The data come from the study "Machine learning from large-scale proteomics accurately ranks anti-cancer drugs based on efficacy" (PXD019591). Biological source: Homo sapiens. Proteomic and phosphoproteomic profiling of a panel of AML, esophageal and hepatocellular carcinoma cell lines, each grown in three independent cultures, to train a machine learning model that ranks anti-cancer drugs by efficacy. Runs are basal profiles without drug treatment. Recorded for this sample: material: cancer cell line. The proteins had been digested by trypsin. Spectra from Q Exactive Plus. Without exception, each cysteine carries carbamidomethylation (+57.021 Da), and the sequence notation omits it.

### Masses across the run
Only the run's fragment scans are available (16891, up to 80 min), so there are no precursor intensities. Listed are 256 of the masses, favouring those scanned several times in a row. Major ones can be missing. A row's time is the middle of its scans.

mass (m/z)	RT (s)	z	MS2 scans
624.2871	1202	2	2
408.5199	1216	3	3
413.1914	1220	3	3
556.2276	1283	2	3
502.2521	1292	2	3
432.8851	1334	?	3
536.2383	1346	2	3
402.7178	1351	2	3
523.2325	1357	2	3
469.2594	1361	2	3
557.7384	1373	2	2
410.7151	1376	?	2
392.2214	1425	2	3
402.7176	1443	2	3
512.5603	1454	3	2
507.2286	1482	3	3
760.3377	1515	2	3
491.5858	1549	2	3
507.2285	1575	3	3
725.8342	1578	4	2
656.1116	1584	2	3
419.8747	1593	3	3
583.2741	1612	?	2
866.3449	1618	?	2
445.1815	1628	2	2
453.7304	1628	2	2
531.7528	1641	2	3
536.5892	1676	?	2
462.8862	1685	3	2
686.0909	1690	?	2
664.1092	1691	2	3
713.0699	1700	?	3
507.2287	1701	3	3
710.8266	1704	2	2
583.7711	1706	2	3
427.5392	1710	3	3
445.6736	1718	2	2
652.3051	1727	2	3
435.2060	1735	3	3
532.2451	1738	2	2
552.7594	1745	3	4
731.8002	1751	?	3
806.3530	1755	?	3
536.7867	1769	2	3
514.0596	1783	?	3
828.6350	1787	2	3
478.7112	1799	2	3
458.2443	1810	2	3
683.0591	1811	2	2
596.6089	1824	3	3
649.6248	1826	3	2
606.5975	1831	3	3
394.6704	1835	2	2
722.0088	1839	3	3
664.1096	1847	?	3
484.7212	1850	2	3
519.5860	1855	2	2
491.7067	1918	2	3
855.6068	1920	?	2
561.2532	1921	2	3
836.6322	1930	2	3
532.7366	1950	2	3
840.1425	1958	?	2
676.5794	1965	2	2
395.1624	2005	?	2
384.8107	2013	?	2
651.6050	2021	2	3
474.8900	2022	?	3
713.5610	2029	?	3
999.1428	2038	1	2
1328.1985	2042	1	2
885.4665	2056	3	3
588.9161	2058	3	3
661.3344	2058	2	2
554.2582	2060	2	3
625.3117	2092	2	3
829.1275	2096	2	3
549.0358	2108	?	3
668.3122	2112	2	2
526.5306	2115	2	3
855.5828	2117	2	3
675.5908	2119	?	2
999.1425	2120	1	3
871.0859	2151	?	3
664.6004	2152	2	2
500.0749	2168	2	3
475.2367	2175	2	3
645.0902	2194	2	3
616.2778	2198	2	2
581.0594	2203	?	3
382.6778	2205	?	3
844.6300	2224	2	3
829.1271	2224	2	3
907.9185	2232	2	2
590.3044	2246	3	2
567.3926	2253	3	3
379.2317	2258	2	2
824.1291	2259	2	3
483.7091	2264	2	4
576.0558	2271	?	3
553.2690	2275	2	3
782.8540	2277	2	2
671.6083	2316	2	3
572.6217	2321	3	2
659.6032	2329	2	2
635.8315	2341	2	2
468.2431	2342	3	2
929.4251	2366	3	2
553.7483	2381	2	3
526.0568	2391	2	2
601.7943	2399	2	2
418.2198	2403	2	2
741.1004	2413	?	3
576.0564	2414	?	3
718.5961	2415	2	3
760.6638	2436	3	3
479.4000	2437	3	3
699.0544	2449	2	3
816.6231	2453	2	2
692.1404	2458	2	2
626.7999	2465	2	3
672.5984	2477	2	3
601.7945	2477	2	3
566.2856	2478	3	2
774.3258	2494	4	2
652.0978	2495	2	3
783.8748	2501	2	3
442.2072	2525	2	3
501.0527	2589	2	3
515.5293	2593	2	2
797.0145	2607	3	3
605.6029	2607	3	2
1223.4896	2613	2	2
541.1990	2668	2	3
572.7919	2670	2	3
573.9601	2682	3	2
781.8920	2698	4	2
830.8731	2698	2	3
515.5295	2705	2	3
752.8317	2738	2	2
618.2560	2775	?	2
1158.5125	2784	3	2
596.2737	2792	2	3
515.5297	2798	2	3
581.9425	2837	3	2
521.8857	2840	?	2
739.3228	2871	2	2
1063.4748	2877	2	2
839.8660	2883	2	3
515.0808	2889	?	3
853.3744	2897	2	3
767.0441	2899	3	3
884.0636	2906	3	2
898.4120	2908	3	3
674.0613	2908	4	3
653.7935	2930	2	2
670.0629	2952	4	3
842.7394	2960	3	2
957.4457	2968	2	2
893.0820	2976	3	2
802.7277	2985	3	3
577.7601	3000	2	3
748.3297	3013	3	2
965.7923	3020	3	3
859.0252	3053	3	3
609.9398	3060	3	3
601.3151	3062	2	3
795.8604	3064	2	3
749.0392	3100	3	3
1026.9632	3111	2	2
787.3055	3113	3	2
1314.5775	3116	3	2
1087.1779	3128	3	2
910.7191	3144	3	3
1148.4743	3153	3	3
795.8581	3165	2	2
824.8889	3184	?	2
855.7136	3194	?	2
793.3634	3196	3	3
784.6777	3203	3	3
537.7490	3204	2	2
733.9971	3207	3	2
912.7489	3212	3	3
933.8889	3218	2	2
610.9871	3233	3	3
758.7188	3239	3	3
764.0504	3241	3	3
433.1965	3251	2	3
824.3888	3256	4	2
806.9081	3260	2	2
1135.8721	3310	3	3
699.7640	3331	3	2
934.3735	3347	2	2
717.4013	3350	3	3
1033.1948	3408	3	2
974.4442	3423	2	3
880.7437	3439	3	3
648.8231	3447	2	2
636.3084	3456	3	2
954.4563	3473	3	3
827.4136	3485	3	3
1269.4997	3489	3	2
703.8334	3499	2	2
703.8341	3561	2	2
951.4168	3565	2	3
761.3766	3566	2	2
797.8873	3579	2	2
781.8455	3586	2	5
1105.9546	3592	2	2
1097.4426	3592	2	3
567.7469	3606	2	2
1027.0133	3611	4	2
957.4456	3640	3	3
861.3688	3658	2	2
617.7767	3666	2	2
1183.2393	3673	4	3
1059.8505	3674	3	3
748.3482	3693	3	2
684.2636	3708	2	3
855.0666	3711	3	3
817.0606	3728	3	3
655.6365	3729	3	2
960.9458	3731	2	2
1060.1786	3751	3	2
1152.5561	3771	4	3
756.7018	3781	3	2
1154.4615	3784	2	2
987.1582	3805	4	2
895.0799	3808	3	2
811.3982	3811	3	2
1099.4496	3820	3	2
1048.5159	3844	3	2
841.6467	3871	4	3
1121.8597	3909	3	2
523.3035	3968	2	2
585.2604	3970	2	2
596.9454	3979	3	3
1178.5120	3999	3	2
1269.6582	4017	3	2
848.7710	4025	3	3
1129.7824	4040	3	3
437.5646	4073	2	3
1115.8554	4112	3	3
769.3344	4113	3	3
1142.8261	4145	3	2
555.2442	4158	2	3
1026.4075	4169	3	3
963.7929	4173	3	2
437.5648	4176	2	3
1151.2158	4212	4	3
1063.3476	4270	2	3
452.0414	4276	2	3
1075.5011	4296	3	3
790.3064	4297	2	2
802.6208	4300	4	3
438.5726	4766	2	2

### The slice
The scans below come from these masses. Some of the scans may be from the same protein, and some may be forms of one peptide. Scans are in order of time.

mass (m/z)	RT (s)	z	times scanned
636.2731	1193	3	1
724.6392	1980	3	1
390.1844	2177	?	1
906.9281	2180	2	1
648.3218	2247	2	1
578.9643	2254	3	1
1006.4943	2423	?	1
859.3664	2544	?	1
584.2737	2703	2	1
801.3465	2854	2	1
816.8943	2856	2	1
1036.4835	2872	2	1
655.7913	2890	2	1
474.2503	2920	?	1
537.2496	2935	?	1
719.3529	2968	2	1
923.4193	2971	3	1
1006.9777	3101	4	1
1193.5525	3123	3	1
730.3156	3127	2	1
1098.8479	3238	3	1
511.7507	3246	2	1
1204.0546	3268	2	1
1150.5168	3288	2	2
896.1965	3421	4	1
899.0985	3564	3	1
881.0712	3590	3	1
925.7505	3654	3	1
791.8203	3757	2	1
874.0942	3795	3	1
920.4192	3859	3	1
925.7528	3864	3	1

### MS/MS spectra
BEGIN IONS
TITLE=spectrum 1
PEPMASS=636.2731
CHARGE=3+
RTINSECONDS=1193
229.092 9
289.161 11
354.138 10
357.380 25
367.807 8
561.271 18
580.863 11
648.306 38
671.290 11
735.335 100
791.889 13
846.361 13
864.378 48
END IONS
What each peak is: 289.16 -> y3 +GGR, 561.27 -> y6 +GSQ, 648.31 -> y7 +S, 735.34 -> y8 +S, 864.38 -> y9 +E, 229.09 -> b2 +NN, 846.36 -> y9-H2O
Suggested sequence: NNQGQQQNMESSGSQGGR
ID confidence: strong, 90%
Next best: none
Protein: TATA-binding protein-associated factor 2N (TAF15, Q92804)

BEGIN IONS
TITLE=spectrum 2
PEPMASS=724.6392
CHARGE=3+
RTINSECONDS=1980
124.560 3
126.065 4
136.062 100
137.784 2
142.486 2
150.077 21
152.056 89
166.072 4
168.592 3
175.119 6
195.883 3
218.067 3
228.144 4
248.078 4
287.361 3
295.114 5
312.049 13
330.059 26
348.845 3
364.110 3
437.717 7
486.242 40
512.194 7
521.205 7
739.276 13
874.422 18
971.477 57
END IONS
What each peak is: 175.12 -> y1 +R, 874.42 -> y8, 437.72 -> y8++, 971.48 -> y9 +P, 486.24 -> y9++, 228.14 -> b2 +RA, 739.28 -> b7, 521.21 -> b10++ +SNT, 512.19 -> b10-H2O++
Suggested sequence: RAS(ph)SAGESNTCPPEIGTSDR
ID confidence: weak, 45%
Next best: RASS(ph)AGESNTCPPEIGTSDR - weak, 40%
Same sequence; the site is what is uncertain.
Protein: Pleckstrin homology domain-containing family G member 1 (PLEKHG1, Q9ULL1)

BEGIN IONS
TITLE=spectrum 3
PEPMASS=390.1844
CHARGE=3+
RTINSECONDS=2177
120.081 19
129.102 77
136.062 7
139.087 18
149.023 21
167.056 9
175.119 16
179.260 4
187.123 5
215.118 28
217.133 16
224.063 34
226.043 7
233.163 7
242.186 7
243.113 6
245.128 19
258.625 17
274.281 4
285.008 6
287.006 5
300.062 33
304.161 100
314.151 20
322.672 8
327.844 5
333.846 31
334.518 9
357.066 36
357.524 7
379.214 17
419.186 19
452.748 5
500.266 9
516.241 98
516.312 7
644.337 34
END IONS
What each peak is: 175.12 -> y1 +R, 304.16 -> y2 +E, 419.19 -> y3 +D, 516.24 -> y4 +P, 258.63 -> y4++, 644.34 -> y5 +K, 322.67 -> y5++, 379.21 -> y6++ +L, 452.75 -> y7++ +F, 334.52 -> y8+++ +P, 314.15 -> b3-H3PO4, 357.52 -> parent-H3PO4+++, 217.13 -> PF-CO internal, 242.19 -> LK internal, 245.13 -> PF internal, 120.08 -> immonium F
Suggested sequence: S(ph)PFLKPDER
ID confidence: very strong, 99%
Next best: none
Protein: Splicing factor, arginine/serine-rich 19 (SCAF1, Q9H7N4)

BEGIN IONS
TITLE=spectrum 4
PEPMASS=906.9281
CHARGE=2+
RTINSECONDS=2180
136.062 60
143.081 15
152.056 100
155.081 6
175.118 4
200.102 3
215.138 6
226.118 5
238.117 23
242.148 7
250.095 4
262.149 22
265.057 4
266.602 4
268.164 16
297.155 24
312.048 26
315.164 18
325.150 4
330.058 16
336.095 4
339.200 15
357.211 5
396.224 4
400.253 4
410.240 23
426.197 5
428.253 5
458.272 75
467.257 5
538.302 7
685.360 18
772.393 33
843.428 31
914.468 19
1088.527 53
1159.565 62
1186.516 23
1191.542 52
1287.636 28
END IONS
What each peak is: 175.12 -> y1 +R, 262.15 -> y2 +S, 458.27 -> y4 +PV, 1186.52 -> y12, 143.08 -> b2 +AA, 315.16 -> b4 +AT, 428.25 -> b5 +L, 685.36 -> y7-H3PO4, 772.39 -> y8-H3PO4, 843.43 -> y9-H3PO4, 914.47 -> y10-H3PO4, 1088.53 -> y12-H3PO4, 1159.57 -> y13-H3PO4, 1287.64 -> y14-H3PO4, 297.16 -> b4-H2O, 410.24 -> b5-H2O, 538.30 -> b6-H2O, 400.25 -> a5, 200.10 -> QA internal, 215.14 -> TL internal, 242.15 -> LQ internal, 265.06 -> S(ph)P internal, 336.10 -> AS(ph)P internal, 357.21 -> AATL internal
Suggested sequence: AAATLQASSAASSAS(ph)PVSR
ID confidence: strong, 85%
Next best: AAATLQASSAASS(ph)ASPVSR - very weak, 15%
Same sequence; the site is what is uncertain.
Protein: DNA repair protein XRCC1 (XRCC1, P18887)

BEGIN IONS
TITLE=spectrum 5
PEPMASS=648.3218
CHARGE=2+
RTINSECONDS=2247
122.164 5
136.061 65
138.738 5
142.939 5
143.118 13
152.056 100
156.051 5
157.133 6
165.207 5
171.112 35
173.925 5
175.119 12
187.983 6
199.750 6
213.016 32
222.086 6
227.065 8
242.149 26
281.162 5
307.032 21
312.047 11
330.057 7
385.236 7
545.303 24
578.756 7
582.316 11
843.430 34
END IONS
What each peak is: 175.12 -> y1 +R, 545.30 -> y5, 171.11 -> b2 +AV, 242.15 -> b3 +A, 843.43 -> y8-H3PO4, 143.12 -> a2
Suggested sequence: AVAITQS(ph)PSSVR
ID confidence: moderate, 65%
Next best: AVAIT(ph)QSPSSVR - very weak, 25%
Same sequence; the site is what is uncertain.
Protein: Zinc finger protein 40 (HIVEP1, P15822)

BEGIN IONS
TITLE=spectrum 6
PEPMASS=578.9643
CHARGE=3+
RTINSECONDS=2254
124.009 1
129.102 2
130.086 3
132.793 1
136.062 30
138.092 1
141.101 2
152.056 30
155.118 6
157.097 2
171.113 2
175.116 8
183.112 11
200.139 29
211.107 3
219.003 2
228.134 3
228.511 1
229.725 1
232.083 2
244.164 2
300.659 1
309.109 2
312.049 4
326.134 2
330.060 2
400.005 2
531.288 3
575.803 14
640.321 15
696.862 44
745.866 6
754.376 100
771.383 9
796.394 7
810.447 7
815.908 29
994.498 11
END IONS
What each peak is: 175.12 -> y1 +R, 640.32 -> y9++, 754.38 -> y11++ +LD, 171.11 -> b2 +LG, 228.13 -> b3 +G, 810.45 -> b8, 745.87 -> y11-NH3++, 200.14 -> a3
Suggested sequence: LGGLDTRPHY(ph)ITRR
ID confidence: moderate, 70%
Next best: LGGLDTRPHYIT(ph)RR - very weak, 10%; LGGLDT(ph)RPHYITRR - very weak, 5%
Same sequence; the site is what is uncertain.
Protein: Vacuolar protein sorting-associated protein 52 homolog (VPS52, Q8N1B4)

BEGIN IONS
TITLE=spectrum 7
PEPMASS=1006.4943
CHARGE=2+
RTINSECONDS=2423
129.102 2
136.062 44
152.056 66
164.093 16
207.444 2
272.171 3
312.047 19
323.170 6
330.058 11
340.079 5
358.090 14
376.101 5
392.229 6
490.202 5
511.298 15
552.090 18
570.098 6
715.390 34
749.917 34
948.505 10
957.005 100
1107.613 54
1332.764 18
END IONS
What each peak is: 272.17 -> y2 +PR, 511.30 -> y5 +PAA, 1107.61 -> y11, 1332.76 -> y13 +PK, 749.92 -> y15-H3PO4++, 490.20 -> PS(ph)PK internal
Suggested sequence: ASQEPS(ph)PKPGTEVIPAAPR
ID confidence: strong, 90%
Next best: none
Protein: FLYWCH family member 2 (FLYWCH2, Q96CP2)

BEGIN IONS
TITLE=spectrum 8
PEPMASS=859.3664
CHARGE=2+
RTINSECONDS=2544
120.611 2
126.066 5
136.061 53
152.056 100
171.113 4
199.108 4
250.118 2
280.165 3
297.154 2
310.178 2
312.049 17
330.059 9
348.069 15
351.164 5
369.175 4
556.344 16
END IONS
What each peak is: 556.34 -> y5, 199.11 -> b2 +TP, 369.18 -> b4-H3PO4, 171.11 -> a2
Suggested sequence: TPST(ph)PVACS(ph)TPAQLK
ID confidence: very weak, 25%
Next best: TPS(ph)TPVACS(ph)TPAQLK - very weak, 10%; TPST(ph)PVACST(ph)PAQLK - very weak, 10%
Same sequence; the site is what is uncertain.
Protein: ATPase family AAA domain-containing protein 2 (ATAD2, Q6PL18), if the peptide is right

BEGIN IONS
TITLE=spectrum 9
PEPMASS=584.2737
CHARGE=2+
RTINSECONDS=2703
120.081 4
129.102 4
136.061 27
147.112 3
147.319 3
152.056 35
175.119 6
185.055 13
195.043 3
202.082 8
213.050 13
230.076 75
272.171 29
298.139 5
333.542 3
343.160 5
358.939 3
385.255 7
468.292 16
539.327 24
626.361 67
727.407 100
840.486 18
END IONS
What each peak is: 175.12 -> y1 +R, 272.17 -> y2 +P, 385.26 -> y3 +L, 230.08 -> b2 +DN, 343.16 -> b3 +L, 468.29 -> y4-H3PO4, 539.33 -> y5-H3PO4, 626.36 -> y6-H3PO4, 727.41 -> y7-H3PO4, 840.49 -> y8-H3PO4, 213.05 -> b2-NH3, 202.08 -> a2
Suggested sequence: DNLTSAT(ph)LPR
ID confidence: strong, 95%
Next best: none
Protein: RelA-associated inhibitor (PPP1R13L, Q8WUF5)

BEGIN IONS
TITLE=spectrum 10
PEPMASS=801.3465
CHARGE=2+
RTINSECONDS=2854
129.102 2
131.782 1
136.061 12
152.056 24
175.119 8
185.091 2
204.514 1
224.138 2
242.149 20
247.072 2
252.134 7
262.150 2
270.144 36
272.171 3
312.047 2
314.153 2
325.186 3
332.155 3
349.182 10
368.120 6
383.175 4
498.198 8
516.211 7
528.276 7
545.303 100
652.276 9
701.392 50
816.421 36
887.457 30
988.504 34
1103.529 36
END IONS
What each peak is: 175.12 -> y1 +R, 262.15 -> y2 +S, 349.18 -> y3 +S, 545.30 -> y5 +PV, 701.39 -> y7 +GV, 816.42 -> y8 +D, 887.46 -> y9 +A, 988.50 -> y10 +T, 1103.53 -> y11 +D, 368.12 -> b3 +SS(ph)L, 332.16 -> y3-NH3, 528.28 -> y5-NH3, 270.14 -> b3-H3PO4, 516.21 -> b5-H3PO4, 247.07 -> MD internal
Suggested sequence: SS(ph)LMDTADGVPVSSR
ID confidence: moderate, 75%
Next best: S(ph)SLMDTADGVPVSSR - very weak, 25%
Same sequence; the site is what is uncertain.
Protein: Disco-interacting protein 2 homolog B (DIP2B, Q9P265)

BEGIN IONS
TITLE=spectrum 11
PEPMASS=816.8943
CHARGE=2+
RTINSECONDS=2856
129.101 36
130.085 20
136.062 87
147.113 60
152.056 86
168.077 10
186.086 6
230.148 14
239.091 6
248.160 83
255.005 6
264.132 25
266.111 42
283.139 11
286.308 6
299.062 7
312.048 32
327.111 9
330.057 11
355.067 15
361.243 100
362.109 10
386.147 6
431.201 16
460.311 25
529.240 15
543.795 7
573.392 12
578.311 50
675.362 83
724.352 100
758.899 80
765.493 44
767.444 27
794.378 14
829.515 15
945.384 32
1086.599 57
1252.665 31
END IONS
What each peak is: 147.11 -> y1 +K, 248.16 -> y2 +T, 361.24 -> y3 +L, 460.31 -> y4 +V, 573.39 -> y5 +L, 829.52 -> y7 +QQ, 1086.60 -> y9 +PC, 543.80 -> y9++, 724.35 -> y12++ +PPS(ph), 186.09 -> b2 +QG, 283.14 -> b3 +P, 129.10 -> y1-H2O, 130.09 -> y1-NH3, 230.15 -> y2-H2O, 578.31 -> y10-H3PO4++, 1252.67 -> y11-H3PO4, 675.36 -> y12-H3PO4++, 168.08 -> b2-H2O, 266.11 -> b3-NH3, 362.11 -> PPS(ph) internal, 386.15 -> PCQ internal
Suggested sequence: QGPPS(ph)PCQQLVLTK
ID confidence: very strong, 99%
Next best: none
Protein: Rho GTPase-activating protein 39 (ARHGAP39, Q9C0H5)

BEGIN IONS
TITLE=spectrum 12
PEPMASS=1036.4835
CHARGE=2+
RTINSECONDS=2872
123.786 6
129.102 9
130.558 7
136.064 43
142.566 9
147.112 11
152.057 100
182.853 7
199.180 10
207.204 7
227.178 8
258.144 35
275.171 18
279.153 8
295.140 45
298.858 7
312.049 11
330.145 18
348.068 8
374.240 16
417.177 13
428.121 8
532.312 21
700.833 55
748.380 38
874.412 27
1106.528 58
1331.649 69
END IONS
What each peak is: 147.11 -> y1 +K, 275.17 -> y2 +Q, 374.24 -> y3 +V, 532.31 -> y5 +SA, 748.38 -> y7 +TD, 1106.53 -> y10 +TQE, 1331.65 -> y12 +PQ, 227.18 -> b2 +LL, 129.10 -> y1-H2O, 258.14 -> y2-NH3, 700.83 -> y13-H3PO4++, 874.41 -> y16-H3PO4++, 199.18 -> a2, 428.12 -> PYS(ph) internal
Suggested sequence: LLSPYS(ph)PQTQETDSAVQK
ID confidence: moderate, 70%
Next best: LLS(ph)PYSPQTQETDSAVQK - very weak, 25%
Same sequence; the site is what is uncertain.
Protein: Disco-interacting protein 2 homolog B (DIP2B, Q9P265)

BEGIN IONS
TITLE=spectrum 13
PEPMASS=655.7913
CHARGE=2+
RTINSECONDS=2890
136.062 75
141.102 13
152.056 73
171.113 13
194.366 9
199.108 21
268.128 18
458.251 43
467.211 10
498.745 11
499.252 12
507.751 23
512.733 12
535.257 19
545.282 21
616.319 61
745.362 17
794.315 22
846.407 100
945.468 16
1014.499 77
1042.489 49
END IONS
What each peak is: 458.25 -> y3 +PWR, 545.28 -> y4 +S, 616.32 -> y5 +A, 745.36 -> y6 +E, 846.41 -> y7 +T, 199.11 -> b2 +TP, 1014.50 -> y9-H3PO4, 507.75 -> y9-H3PO4++, 268.13 -> b3-H3PO4, 171.11 -> a2
Suggested sequence: TPS(ph)VTEASPWR
ID confidence: very strong, 99%
Next best: none
Protein: Stonin-2 (STON2, Q8WXE9)

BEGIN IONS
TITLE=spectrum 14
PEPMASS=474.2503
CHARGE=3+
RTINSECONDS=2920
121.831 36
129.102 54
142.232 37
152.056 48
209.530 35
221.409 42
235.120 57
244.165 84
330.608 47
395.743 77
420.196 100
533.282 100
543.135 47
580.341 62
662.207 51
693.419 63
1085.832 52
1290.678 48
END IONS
What each peak is: 244.17 -> y2 +PK, 235.12 -> b2 +HP, 420.20 -> b4 +QG, 533.28 -> b5 +L, 129.10 -> y1-H2O, 580.34 -> y6-H3PO4, 693.42 -> y7-H3PO4, 395.74 -> y8-H3PO4++
Suggested sequence: HPQGLPLS(ph)PGLPK
ID confidence: very strong, 99%
Next best: none
Protein: Tetra-peptide repeat homeobox-like protein (TPRXL, Q17RH7)

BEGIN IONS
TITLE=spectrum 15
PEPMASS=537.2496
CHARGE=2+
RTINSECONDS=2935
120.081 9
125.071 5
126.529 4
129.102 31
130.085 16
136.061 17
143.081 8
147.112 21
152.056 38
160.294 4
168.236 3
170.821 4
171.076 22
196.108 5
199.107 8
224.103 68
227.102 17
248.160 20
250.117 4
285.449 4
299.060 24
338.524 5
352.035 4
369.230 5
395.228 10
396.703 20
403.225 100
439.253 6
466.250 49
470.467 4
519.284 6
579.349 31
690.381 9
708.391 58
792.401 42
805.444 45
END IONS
What each peak is: 147.11 -> y1 +K, 248.16 -> y2 +T, 395.23 -> y3 +F, 579.35 -> y5 +LA, 708.39 -> y6 +E, 805.44 -> y7 +P, 403.23 -> y7++, 129.10 -> y1-H2O, 130.09 -> y1-NH3, 690.38 -> y6-H2O, 171.08 -> b2-H3PO4, 199.11 -> PE-CO internal, 227.10 -> PE internal, 120.08 -> immonium F
Suggested sequence: ST(ph)PELAFTK
ID confidence: weak, 50%
Next best: S(ph)TPELAFTK - weak, 45%
Same sequence; the site is what is uncertain.
Protein: Pleckstrin homology domain-containing family G member 1 (PLEKHG1, Q9ULL1)

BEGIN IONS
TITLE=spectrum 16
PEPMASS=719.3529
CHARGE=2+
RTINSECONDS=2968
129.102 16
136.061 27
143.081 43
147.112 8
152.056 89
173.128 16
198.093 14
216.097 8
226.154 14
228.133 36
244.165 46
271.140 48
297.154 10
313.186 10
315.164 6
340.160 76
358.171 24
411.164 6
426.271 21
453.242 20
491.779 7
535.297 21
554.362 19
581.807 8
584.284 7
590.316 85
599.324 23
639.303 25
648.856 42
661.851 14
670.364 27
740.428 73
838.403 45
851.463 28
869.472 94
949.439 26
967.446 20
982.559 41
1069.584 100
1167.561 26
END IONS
What each peak is: none made
Suggested sequence: no peptide assigned

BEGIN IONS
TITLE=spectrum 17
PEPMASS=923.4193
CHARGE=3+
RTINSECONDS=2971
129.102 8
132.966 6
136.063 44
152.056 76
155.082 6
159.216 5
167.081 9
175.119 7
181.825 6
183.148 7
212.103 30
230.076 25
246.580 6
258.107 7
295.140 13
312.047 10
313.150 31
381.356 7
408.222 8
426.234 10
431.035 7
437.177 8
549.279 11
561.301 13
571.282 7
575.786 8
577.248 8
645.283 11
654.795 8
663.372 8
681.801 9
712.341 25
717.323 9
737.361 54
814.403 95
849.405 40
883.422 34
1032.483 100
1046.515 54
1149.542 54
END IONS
What each peak is: 175.12 -> y1 +R, 549.28 -> y5, 712.34 -> y6 +Y, 849.41 -> y7 +H, 1149.54 -> y11, 737.36 -> y15++, 814.40 -> y17++ +PG, 426.23 -> b4, 408.22 -> b4-H2O, 571.28 -> b5-H2O, 183.15 -> a2, 212.10 -> GPG internal, 295.14 -> PNT-H2O internal, 313.15 -> PNT internal
Suggested sequence: LPNTYPNSSS(ph)PGPGGLGGSVHYATMAR
ID confidence: weak, 55%
Next best: LPNTYPNSS(ph)SPGPGGLGGSVHYATMAR - very weak, 15%; LPNTYPNS(ph)SSPGPGGLGGSVHYATMAR - very weak, 15%
Same sequence; the site is what is uncertain.
Protein: Dedicator of cytokinesis protein 7 (DOCK7, Q96N67)

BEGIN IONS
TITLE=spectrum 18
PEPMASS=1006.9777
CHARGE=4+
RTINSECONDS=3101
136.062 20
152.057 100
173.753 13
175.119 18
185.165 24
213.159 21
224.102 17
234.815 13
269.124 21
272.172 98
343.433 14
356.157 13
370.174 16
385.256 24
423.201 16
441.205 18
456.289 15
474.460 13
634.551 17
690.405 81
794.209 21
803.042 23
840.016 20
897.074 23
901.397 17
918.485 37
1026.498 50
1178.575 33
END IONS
What each peak is: 175.12 -> y1 +R, 272.17 -> y2 +P, 385.26 -> y3 +I, 690.41 -> y6 +PHA, 918.49 -> y8 +NN, 1178.58 -> y10 +EM, 1026.50 -> y19++, 213.16 -> b2 +IV, 185.17 -> a2, 269.12 -> PGN internal, 370.17 -> PGNT internal
Suggested sequence: IVVGSSVAPGNTAPSPSS(ph)PTSPTSDATTSLEMNNPHAIPR
ID confidence: very weak, 15%
Next best: IVVGSSVAPGNTAPS(ph)PSSPTSPTSDATTSLEMNNPHAIPR - very weak, 15%; IVVGSSVAPGNTAPSPSSPTS(ph)PTSDATTSLEMNNPHAIPR - very weak, 10%; IVVGSS(ph)VAPGNTAPSPSSPTSPTSDATTSLEMNNPHAIPR - very weak, 5%
Same sequence; the site is what is uncertain.
Protein: Protein numb homolog (NUMB, P49757), if the peptide is right

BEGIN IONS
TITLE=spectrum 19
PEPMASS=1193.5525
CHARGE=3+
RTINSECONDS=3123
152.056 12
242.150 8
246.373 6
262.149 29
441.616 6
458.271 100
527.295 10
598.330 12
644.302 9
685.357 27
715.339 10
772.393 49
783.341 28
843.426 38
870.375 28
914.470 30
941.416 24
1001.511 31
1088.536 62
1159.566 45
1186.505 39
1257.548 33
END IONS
What each peak is: 262.15 -> y2 +SR, 458.27 -> y4 +PV, 783.34 -> y7 +SAS(ph), 870.38 -> y8 +S, 941.42 -> y9 +A, 1186.51 -> y12 +SSA, 1257.55 -> y13 +A, 527.30 -> y5-H3PO4, 598.33 -> y6-H3PO4, 685.36 -> y7-H3PO4, 772.39 -> y8-H3PO4, 843.43 -> y9-H3PO4, 914.47 -> y10-H3PO4, 1001.51 -> y11-H3PO4, 1088.54 -> y12-H3PO4, 1159.57 -> y13-H3PO4, 242.15 -> LQ internal
Suggested sequence: INKTS(ph)PVTASDPAGPSYAAATLQASSAASSAS(ph)PVSR
ID confidence: weak, 45%
Next best: INKTSPVTAS(ph)DPAGPSYAAATLQASSAASSAS(ph)PVSR - very weak, 15%; INKT(ph)SPVTASDPAGPSYAAATLQASSAASSAS(ph)PVSR - very weak, 5%; INKTSPVT(ph)ASDPAGPSYAAATLQASSAASSAS(ph)PVSR - very weak, 5%
Same sequence; the site is what is uncertain.
Protein: DNA repair protein XRCC1 (XRCC1, P18887), if the peptide is right

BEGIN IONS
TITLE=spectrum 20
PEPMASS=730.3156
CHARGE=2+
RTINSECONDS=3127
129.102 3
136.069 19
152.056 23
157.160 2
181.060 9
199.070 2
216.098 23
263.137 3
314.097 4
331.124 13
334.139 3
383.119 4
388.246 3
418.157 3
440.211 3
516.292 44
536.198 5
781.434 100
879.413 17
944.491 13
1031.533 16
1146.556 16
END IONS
What each peak is: 263.14 -> y2 +PF, 516.29 -> y4 +PR, 879.41 -> y7 +PVS(ph), 440.21 -> y7++, 216.10 -> b2 +SQ, 331.12 -> b3 +D, 418.16 -> b4 +S, 781.43 -> y7-H3PO4, 944.49 -> y8-H3PO4, 1031.53 -> y9-H3PO4, 1146.56 -> y10-H3PO4, 199.07 -> b2-NH3, 314.10 -> b3-NH3
Suggested sequence: SQDSYPVS(ph)PRPF
ID confidence: very strong, 99%
Next best: none
Protein: Ran-binding protein 9 (RANBP9, Q96S59)

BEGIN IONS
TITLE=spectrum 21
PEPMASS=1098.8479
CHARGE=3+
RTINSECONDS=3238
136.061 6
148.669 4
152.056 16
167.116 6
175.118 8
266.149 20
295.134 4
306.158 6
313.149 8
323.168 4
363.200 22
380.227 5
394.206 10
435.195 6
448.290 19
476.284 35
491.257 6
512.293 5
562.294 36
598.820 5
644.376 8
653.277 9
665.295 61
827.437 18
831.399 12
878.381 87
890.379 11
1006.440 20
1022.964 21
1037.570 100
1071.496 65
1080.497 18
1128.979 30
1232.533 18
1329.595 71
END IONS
What each peak is: 175.12 -> y1 +R, 306.16 -> y2 +M, 435.20 -> y3 +E, 653.28 -> y5 +SM, 878.38 -> y7 +PQ, 1006.44 -> y8 +Q, 1232.53 -> y10 +PE, 1329.60 -> y11 +P, 665.30 -> y11++, 323.17 -> b4, 394.21 -> b5 +A, 491.26 -> b6 +P, 562.29 -> b7 +A, 827.44 -> b10 +PPA, 1037.57 -> b12 +PI, 1080.50 -> y20-H3PO4++, 266.15 -> PPA internal, 313.15 -> PSQ internal, 363.20 -> PPAP internal, 476.28 -> PPAPI internal
Suggested sequence: AGPPAPAPPAPIPPPAPSQSS(ph)PPEQPQSMEMR
ID confidence: weak, 55%
Next best: AGPPAPAPPAPIPPPAPS(ph)QSSPPEQPQSMEMR - very weak, 15%; AGPPAPAPPAPIPPPAPSQS(ph)SPPEQPQSMEMR - very weak, 15%
Same sequence; the site is what is uncertain.
Protein: RelA-associated inhibitor (PPP1R13L, Q8WUF5)

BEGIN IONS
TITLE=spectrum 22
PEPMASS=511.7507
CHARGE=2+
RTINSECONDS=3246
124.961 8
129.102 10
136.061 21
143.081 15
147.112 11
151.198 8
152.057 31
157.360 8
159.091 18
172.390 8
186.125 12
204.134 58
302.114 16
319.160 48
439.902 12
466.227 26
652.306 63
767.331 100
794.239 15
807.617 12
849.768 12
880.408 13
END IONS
What each peak is: 147.11 -> y1 +K, 204.13 -> y2 +G, 319.16 -> y3 +D, 466.23 -> y4 +F, 652.31 -> y5 +W, 767.33 -> y6 +D, 880.41 -> y7 +I, 143.08 -> b2 +AA, 129.10 -> y1-H2O, 186.13 -> y2-H2O, 302.11 -> DW internal, 159.09 -> immonium W
Suggested sequence: AAIDWFDGK
ID confidence: very strong, 98%
Next best: none
Protein: TATA-binding protein-associated factor 2N (TAF15, Q92804) (or a close relative)

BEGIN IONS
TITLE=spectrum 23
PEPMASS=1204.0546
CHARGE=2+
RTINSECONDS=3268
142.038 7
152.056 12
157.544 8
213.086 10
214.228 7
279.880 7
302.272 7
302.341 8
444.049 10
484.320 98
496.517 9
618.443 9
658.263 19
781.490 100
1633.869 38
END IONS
What each peak is: 484.32 -> y4, 781.49 -> y7 +PSL, 1633.87 -> y15-H3PO4, 658.26 -> b7-H2O
Suggested sequence: SGTAETEPVEQDS(ph)SQPSLPLVR
ID confidence: very weak, 35%
Next best: SGTAETEPVEQDSS(ph)QPSLPLVR - very weak, 25%
Same sequence; the site is what is uncertain.
Protein: TP53-binding protein 1 (TP53BP1, Q12888), if the peptide is right

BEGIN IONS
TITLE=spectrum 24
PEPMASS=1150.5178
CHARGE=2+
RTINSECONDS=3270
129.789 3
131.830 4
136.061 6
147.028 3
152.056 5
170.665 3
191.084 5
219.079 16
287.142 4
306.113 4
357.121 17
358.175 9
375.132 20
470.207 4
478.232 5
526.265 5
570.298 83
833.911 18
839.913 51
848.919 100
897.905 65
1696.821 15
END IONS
What each peak is: 570.30 -> y6, 897.91 -> y18++, 219.08 -> b2 +SM, 306.11 -> b3 +S, 1696.82 -> y18-H3PO4, 848.92 -> y18-H3PO4++, 375.13 -> b4-H2O, 191.08 -> a2, 358.18 -> PPY internal, 526.27 -> PPYPA internal
Suggested sequence: SMSSIPPYPASSLASSS(ph)PPGSGR
ID confidence: very weak, 35%
Next best: SMSSIPPYPASSLAS(ph)SSPPGSGR - very weak, 15%; SMSSIPPYPASSLASS(ph)SPPGSGR - very weak, 5%
Same sequence; the site is what is uncertain.
Protein: Liprin-alpha-1 (PPFIA1, Q13136), if the peptide is right

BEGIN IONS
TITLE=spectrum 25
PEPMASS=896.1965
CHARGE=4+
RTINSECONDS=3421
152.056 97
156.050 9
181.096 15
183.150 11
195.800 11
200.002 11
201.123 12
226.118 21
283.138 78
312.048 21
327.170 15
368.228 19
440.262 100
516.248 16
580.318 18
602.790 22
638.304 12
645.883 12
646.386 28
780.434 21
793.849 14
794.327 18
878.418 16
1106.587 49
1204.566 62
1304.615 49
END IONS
What each peak is: 440.26 -> y4, 878.42 -> y8, 1204.57 -> y11 +PTQ, 602.79 -> y11++, 1304.62 -> b13, 580.32 -> y6-H3PO4, 780.43 -> y8-H3PO4, 1106.59 -> y11-H3PO4, 226.12 -> b3-H2O, 201.12 -> LS internal, 283.14 -> PQG internal
Suggested sequence: VSGEEELHTGPPAPQGPLSVPQGLPTQSLAS(ph)PPAR
ID confidence: weak, 60%
Next best: none
Protein: Serine/threonine-protein phosphatase 6 regulatory subunit 1 (PPP6R1, Q9UPN7), if the peptide is right

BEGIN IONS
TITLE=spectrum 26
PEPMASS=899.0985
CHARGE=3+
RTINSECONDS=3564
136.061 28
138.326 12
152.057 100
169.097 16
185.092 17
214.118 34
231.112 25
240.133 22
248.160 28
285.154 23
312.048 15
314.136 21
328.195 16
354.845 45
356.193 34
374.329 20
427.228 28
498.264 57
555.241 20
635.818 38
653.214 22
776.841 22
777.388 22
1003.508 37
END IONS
What each peak is: 248.16 -> y2 +TK, 1003.51 -> y9, 776.84 -> y14++, 214.12 -> b3 +AAA, 285.15 -> b4 +A, 356.19 -> b5 +A, 427.23 -> b6 +A, 498.26 -> b7 +A, 635.82 -> y12-H3PO4++, 328.20 -> a5, 169.10 -> AP internal, 185.09 -> PS internal, 240.13 -> AAP internal
Suggested sequence: AAAAAAAATM(ox)ALAAPSS(ph)PTPESPTMLTK
ID confidence: weak, 50%
Next best: AAAAAAAATM(ox)ALAAPSSPT(ph)PESPTMLTK - very weak, 25%; AAAAAAAATM(ox)ALAAPS(ph)SPTPESPTMLTK - very weak, 10%
Same sequence; the site is what is uncertain.
Protein: Inner centromere protein (INCENP, Q9NQS7)

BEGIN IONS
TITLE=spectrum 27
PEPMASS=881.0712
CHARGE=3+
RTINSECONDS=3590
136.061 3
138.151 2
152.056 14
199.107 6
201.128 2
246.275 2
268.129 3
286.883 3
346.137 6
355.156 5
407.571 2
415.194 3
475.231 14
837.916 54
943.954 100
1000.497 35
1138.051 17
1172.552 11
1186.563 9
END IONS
What each peak is: 837.92 -> y14++, 943.95 -> y16++ +PD, 1000.50 -> y17++ +L, 199.11 -> b2 +TP, 268.13 -> b3-H3PO4, 415.19 -> b4-H3PO4
Suggested sequence: TPS(ph)FELPDASERPPTYCELVPR
ID confidence: moderate, 80%
Next best: T(ph)PSFELPDASERPPTYCELVPR - very weak, 5%
Same sequence; the site is what is uncertain.
Protein: SH2 domain-containing protein 3A (SH2D3A, Q9BRG2)

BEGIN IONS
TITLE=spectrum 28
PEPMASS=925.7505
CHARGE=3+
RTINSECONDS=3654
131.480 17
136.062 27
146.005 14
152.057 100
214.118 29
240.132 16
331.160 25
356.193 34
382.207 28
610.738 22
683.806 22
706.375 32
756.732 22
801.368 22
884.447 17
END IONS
What each peak is: 706.38 -> y6, 214.12 -> b3 +AAA, 356.19 -> b5 +AA, 683.81 -> y12-H3PO4++, 240.13 -> AAP internal
Suggested sequence: AAAAAAAATMALAAPSS(ph)PTPES(ph)PTM(ox)LTK
ID confidence: very weak, 25%
Next best: AAAAAAAATMALAAPSSPT(ph)PES(ph)PTM(ox)LTK - very weak, 10%; AAAAAAAATMALAAPSS(ph)PT(ph)PESPTM(ox)LTK - very weak, 10%; AAAAAAAATMALAAPS(ph)SPTPES(ph)PTM(ox)LTK - very weak, 5%
Same sequence; the site is what is uncertain.
Protein: Inner centromere protein (INCENP, Q9NQS7), if the peptide is right

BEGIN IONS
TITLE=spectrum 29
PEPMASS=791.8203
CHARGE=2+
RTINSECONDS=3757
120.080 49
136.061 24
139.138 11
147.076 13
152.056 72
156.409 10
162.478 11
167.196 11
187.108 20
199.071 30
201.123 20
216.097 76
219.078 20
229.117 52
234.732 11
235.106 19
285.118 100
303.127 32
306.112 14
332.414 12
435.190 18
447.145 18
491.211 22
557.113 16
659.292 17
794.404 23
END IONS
What each peak is: 147.08 -> y1 +Q, 229.12 -> b2 +ID, 491.21 -> b4 +FD, 216.10 -> y2-H3PO4, 303.13 -> y3-H3PO4, 659.29 -> b6-H2O, 201.12 -> a2, 306.11 -> M(ox)AS internal, 435.19 -> SSIM(ox) internal, 120.08 -> immonium F
Suggested sequence: IDFDSVSSIM(ox)ASS(ph)Q
ID confidence: moderate, 65%
Next best: IDFDSVSSIM(ox)AS(ph)SQ - very weak, 10%
Same sequence; the site is what is uncertain.
Protein: Eukaryotic translation initiation factor 3 subunit K (EIF3K, Q9UBQ5), if the peptide is right

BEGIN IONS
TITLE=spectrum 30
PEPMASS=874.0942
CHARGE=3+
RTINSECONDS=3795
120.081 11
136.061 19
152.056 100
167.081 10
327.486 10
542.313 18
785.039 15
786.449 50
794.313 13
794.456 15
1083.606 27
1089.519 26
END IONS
What each peak is: 786.45 -> y7, 1083.61 -> y10 +PTV, 542.31 -> y10++, 1089.52 -> b11, 167.08 -> b2-H2O, 120.08 -> immonium F
Suggested sequence: SPFSAVGESNLPS(ph)PSPTVSVNPLTR
ID confidence: very weak, 30%
Next best: SPFSAVGESNLPSPS(ph)PTVSVNPLTR - very weak, 20%; S(ph)PFSAVGESNLPSPSPTVSVNPLTR - very weak, 10%
Same sequence; the site is what is uncertain.
Protein: Histone-lysine N-methyltransferase ASH1L (ASH1L, Q9NR48), if the peptide is right

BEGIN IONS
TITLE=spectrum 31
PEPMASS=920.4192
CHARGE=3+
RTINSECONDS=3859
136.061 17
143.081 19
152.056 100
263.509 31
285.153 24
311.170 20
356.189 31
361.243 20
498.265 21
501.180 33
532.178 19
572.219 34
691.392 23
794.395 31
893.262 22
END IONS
What each peak is: 361.24 -> y3 +LTK, 143.08 -> b2 +AA, 285.15 -> b4 +AA, 356.19 -> b5 +A, 498.27 -> b7 +AA
Suggested sequence: AAAAAAAATMALAAPSS(ph)PTPES(ph)PTMLTK
ID confidence: very weak, 25%
Next best: AAAAAAAATMALAAPSSPT(ph)PES(ph)PTMLTK - very weak, 10%; AAAAAAAATMALAAPS(ph)SPTPES(ph)PTMLTK - very weak, 5%; AAAAAAAATMALAAPSS(ph)PT(ph)PESPTMLTK - very weak, 5%
Same sequence; the site is what is uncertain.
Protein: Inner centromere protein (INCENP, Q9NQS7), if the peptide is right

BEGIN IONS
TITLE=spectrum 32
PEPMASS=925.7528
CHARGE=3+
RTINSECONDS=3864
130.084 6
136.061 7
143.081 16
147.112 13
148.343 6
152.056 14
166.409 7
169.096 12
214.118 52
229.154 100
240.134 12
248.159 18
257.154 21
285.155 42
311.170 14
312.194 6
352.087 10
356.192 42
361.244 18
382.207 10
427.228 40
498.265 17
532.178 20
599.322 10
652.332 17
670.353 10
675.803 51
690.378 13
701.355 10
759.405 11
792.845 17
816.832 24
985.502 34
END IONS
What each peak is: 147.11 -> y1 +K, 248.16 -> y2 +T, 361.24 -> y3 +L, 690.38 -> y6 +PTM, 816.83 -> y14++, 143.08 -> b2 +AA, 214.12 -> b3 +A, 285.16 -> b4 +A, 356.19 -> b5 +A, 427.23 -> b6 +A, 498.27 -> b7 +A, 670.35 -> b9 +AT, 130.08 -> y1-NH3, 759.41 -> y7-H3PO4, 985.50 -> y9-H3PO4, 675.80 -> y12-H3PO4++, 652.33 -> b9-H2O, 169.10 -> AP internal, 240.13 -> AAP internal, 352.09 -> PSS(ph) internal
Suggested sequence: AAAAAAAATM(ox)ALAAPSS(ph)PTPES(ph)PTMLTK
ID confidence: weak, 60%
Next best: AAAAAAAATM(ox)ALAAPSSPT(ph)PES(ph)PTMLTK - very weak, 20%; AAAAAAAATM(ox)ALAAPS(ph)SPTPES(ph)PTMLTK - very weak, 10%
Same sequence; the site is what is uncertain.
Protein: Inner centromere protein (INCENP, Q9NQS7)

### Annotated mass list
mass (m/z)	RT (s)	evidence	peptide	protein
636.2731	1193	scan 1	NNQGQQQNMESSGSQGGR	TAF15
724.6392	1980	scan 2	RAS(ph)SAGESNTCPPEIGTSDR (site uncertain)	PLEKHG1
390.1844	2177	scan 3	S(ph)PFLKPDER	SCAF1
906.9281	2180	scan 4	AAATLQASSAASSAS(ph)PVSR (site uncertain)	XRCC1
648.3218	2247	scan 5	AVAITQS(ph)PSSVR (site uncertain)	HIVEP1
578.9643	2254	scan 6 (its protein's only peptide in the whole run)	LGGLDTRPHY(ph)ITRR (site uncertain)	VPS52 (rests on one peptide)
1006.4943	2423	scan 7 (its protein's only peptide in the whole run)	ASQEPS(ph)PKPGTEVIPAAPR	FLYWCH2 (rests on one peptide)
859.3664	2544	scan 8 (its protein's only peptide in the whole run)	TPST(ph)PVACS(ph)TPAQLK (only a guess)	ATAD2, if the peptide is right (rests on one peptide)
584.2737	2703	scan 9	DNLTSAT(ph)LPR	PPP1R13L
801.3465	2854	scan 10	SS(ph)LMDTADGVPVSSR (site uncertain)	DIP2B
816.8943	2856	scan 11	QGPPS(ph)PCQQLVLTK	ARHGAP39
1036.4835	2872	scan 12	LLSPYS(ph)PQTQETDSAVQK (site uncertain)	DIP2B
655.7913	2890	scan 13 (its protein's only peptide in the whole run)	TPS(ph)VTEASPWR	STON2 (rests on one peptide)
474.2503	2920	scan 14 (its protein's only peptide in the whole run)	HPQGLPLS(ph)PGLPK	TPRXL (rests on one peptide)
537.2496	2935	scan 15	ST(ph)PELAFTK (site uncertain)	PLEKHG1
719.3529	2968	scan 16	unknown	-
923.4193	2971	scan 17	LPNTYPNSSS(ph)PGPGGLGGSVHYATMAR (site uncertain)	DOCK7
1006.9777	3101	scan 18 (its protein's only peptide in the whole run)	IVVGSSVAPGNTAPSPSS(ph)PTSPTSDATTSLEMNNPHAIPR (only a guess)	NUMB, if the peptide is right (rests on one peptide)
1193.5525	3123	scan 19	INKTS(ph)PVTASDPAGPSYAAATLQASSAASSAS(ph)PVSR (only a guess)	XRCC1, if the peptide is right
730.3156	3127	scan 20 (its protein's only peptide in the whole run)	SQDSYPVS(ph)PRPF	RANBP9 (rests on one peptide)
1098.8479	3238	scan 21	AGPPAPAPPAPIPPPAPSQSS(ph)PPEQPQSMEMR (site uncertain)	PPP1R13L
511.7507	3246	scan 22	AAIDWFDGK	TAF15 (or a close relative)
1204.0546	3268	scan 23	SGTAETEPVEQDS(ph)SQPSLPLVR (only a guess)	TP53BP1, if the peptide is right
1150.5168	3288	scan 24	SMSSIPPYPASSLASSS(ph)PPGSGR (only a guess)	PPFIA1, if the peptide is right
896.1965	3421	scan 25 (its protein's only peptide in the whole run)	VSGEEELHTGPPAPQGPLSVPQGLPTQSLAS(ph)PPAR (uncertain)	PPP6R1, if the peptide is right (rests on one peptide)
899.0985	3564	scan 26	AAAAAAAATM(ox)ALAAPSS(ph)PTPESPTMLTK (site uncertain)	INCENP
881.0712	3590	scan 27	TPS(ph)FELPDASERPPTYCELVPR (site uncertain)	SH2D3A
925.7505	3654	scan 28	AAAAAAAATMALAAPSS(ph)PTPES(ph)PTM(ox)LTK (only a guess)	INCENP, if the peptide is right
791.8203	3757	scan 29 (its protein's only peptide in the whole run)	IDFDSVSSIM(ox)ASS(ph)Q (uncertain)	EIF3K, if the peptide is right (rests on one peptide)
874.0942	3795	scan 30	SPFSAVGESNLPS(ph)PSPTVSVNPLTR (only a guess)	ASH1L, if the peptide is right
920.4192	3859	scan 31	AAAAAAAATMALAAPSS(ph)PTPES(ph)PTMLTK (only a guess)	INCENP, if the peptide is right
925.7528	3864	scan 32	AAAAAAAATM(ox)ALAAPSS(ph)PTPES(ph)PTMLTK (site uncertain)	INCENP

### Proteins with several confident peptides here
- Scans 1 and 22: 2 peptides of TATA-binding protein-associated factor 2N (TAF15, Q92804). These scans cover residues 84-101 and 298-306 of its 592 residues. 1 of the peptides could also come from a close relative.
- Scans 2 and 15: 2 peptides of Pleckstrin homology domain-containing family G member 1 (PLEKHG1, Q9ULL1). These scans cover residues 608-627 and 695-703 of its 1385 residues.
- Scans 9 and 21: 2 peptides of RelA-associated inhibitor (PPP1R13L, Q8WUF5). These scans cover residues 302-311 and 577-608 of its 828 residues.
- Scans 10 and 12: 2 peptides of Disco-interacting protein 2 homolog B (DIP2B, Q9P265). These scans cover residues 48-65 and 258-272 of its 1576 residues.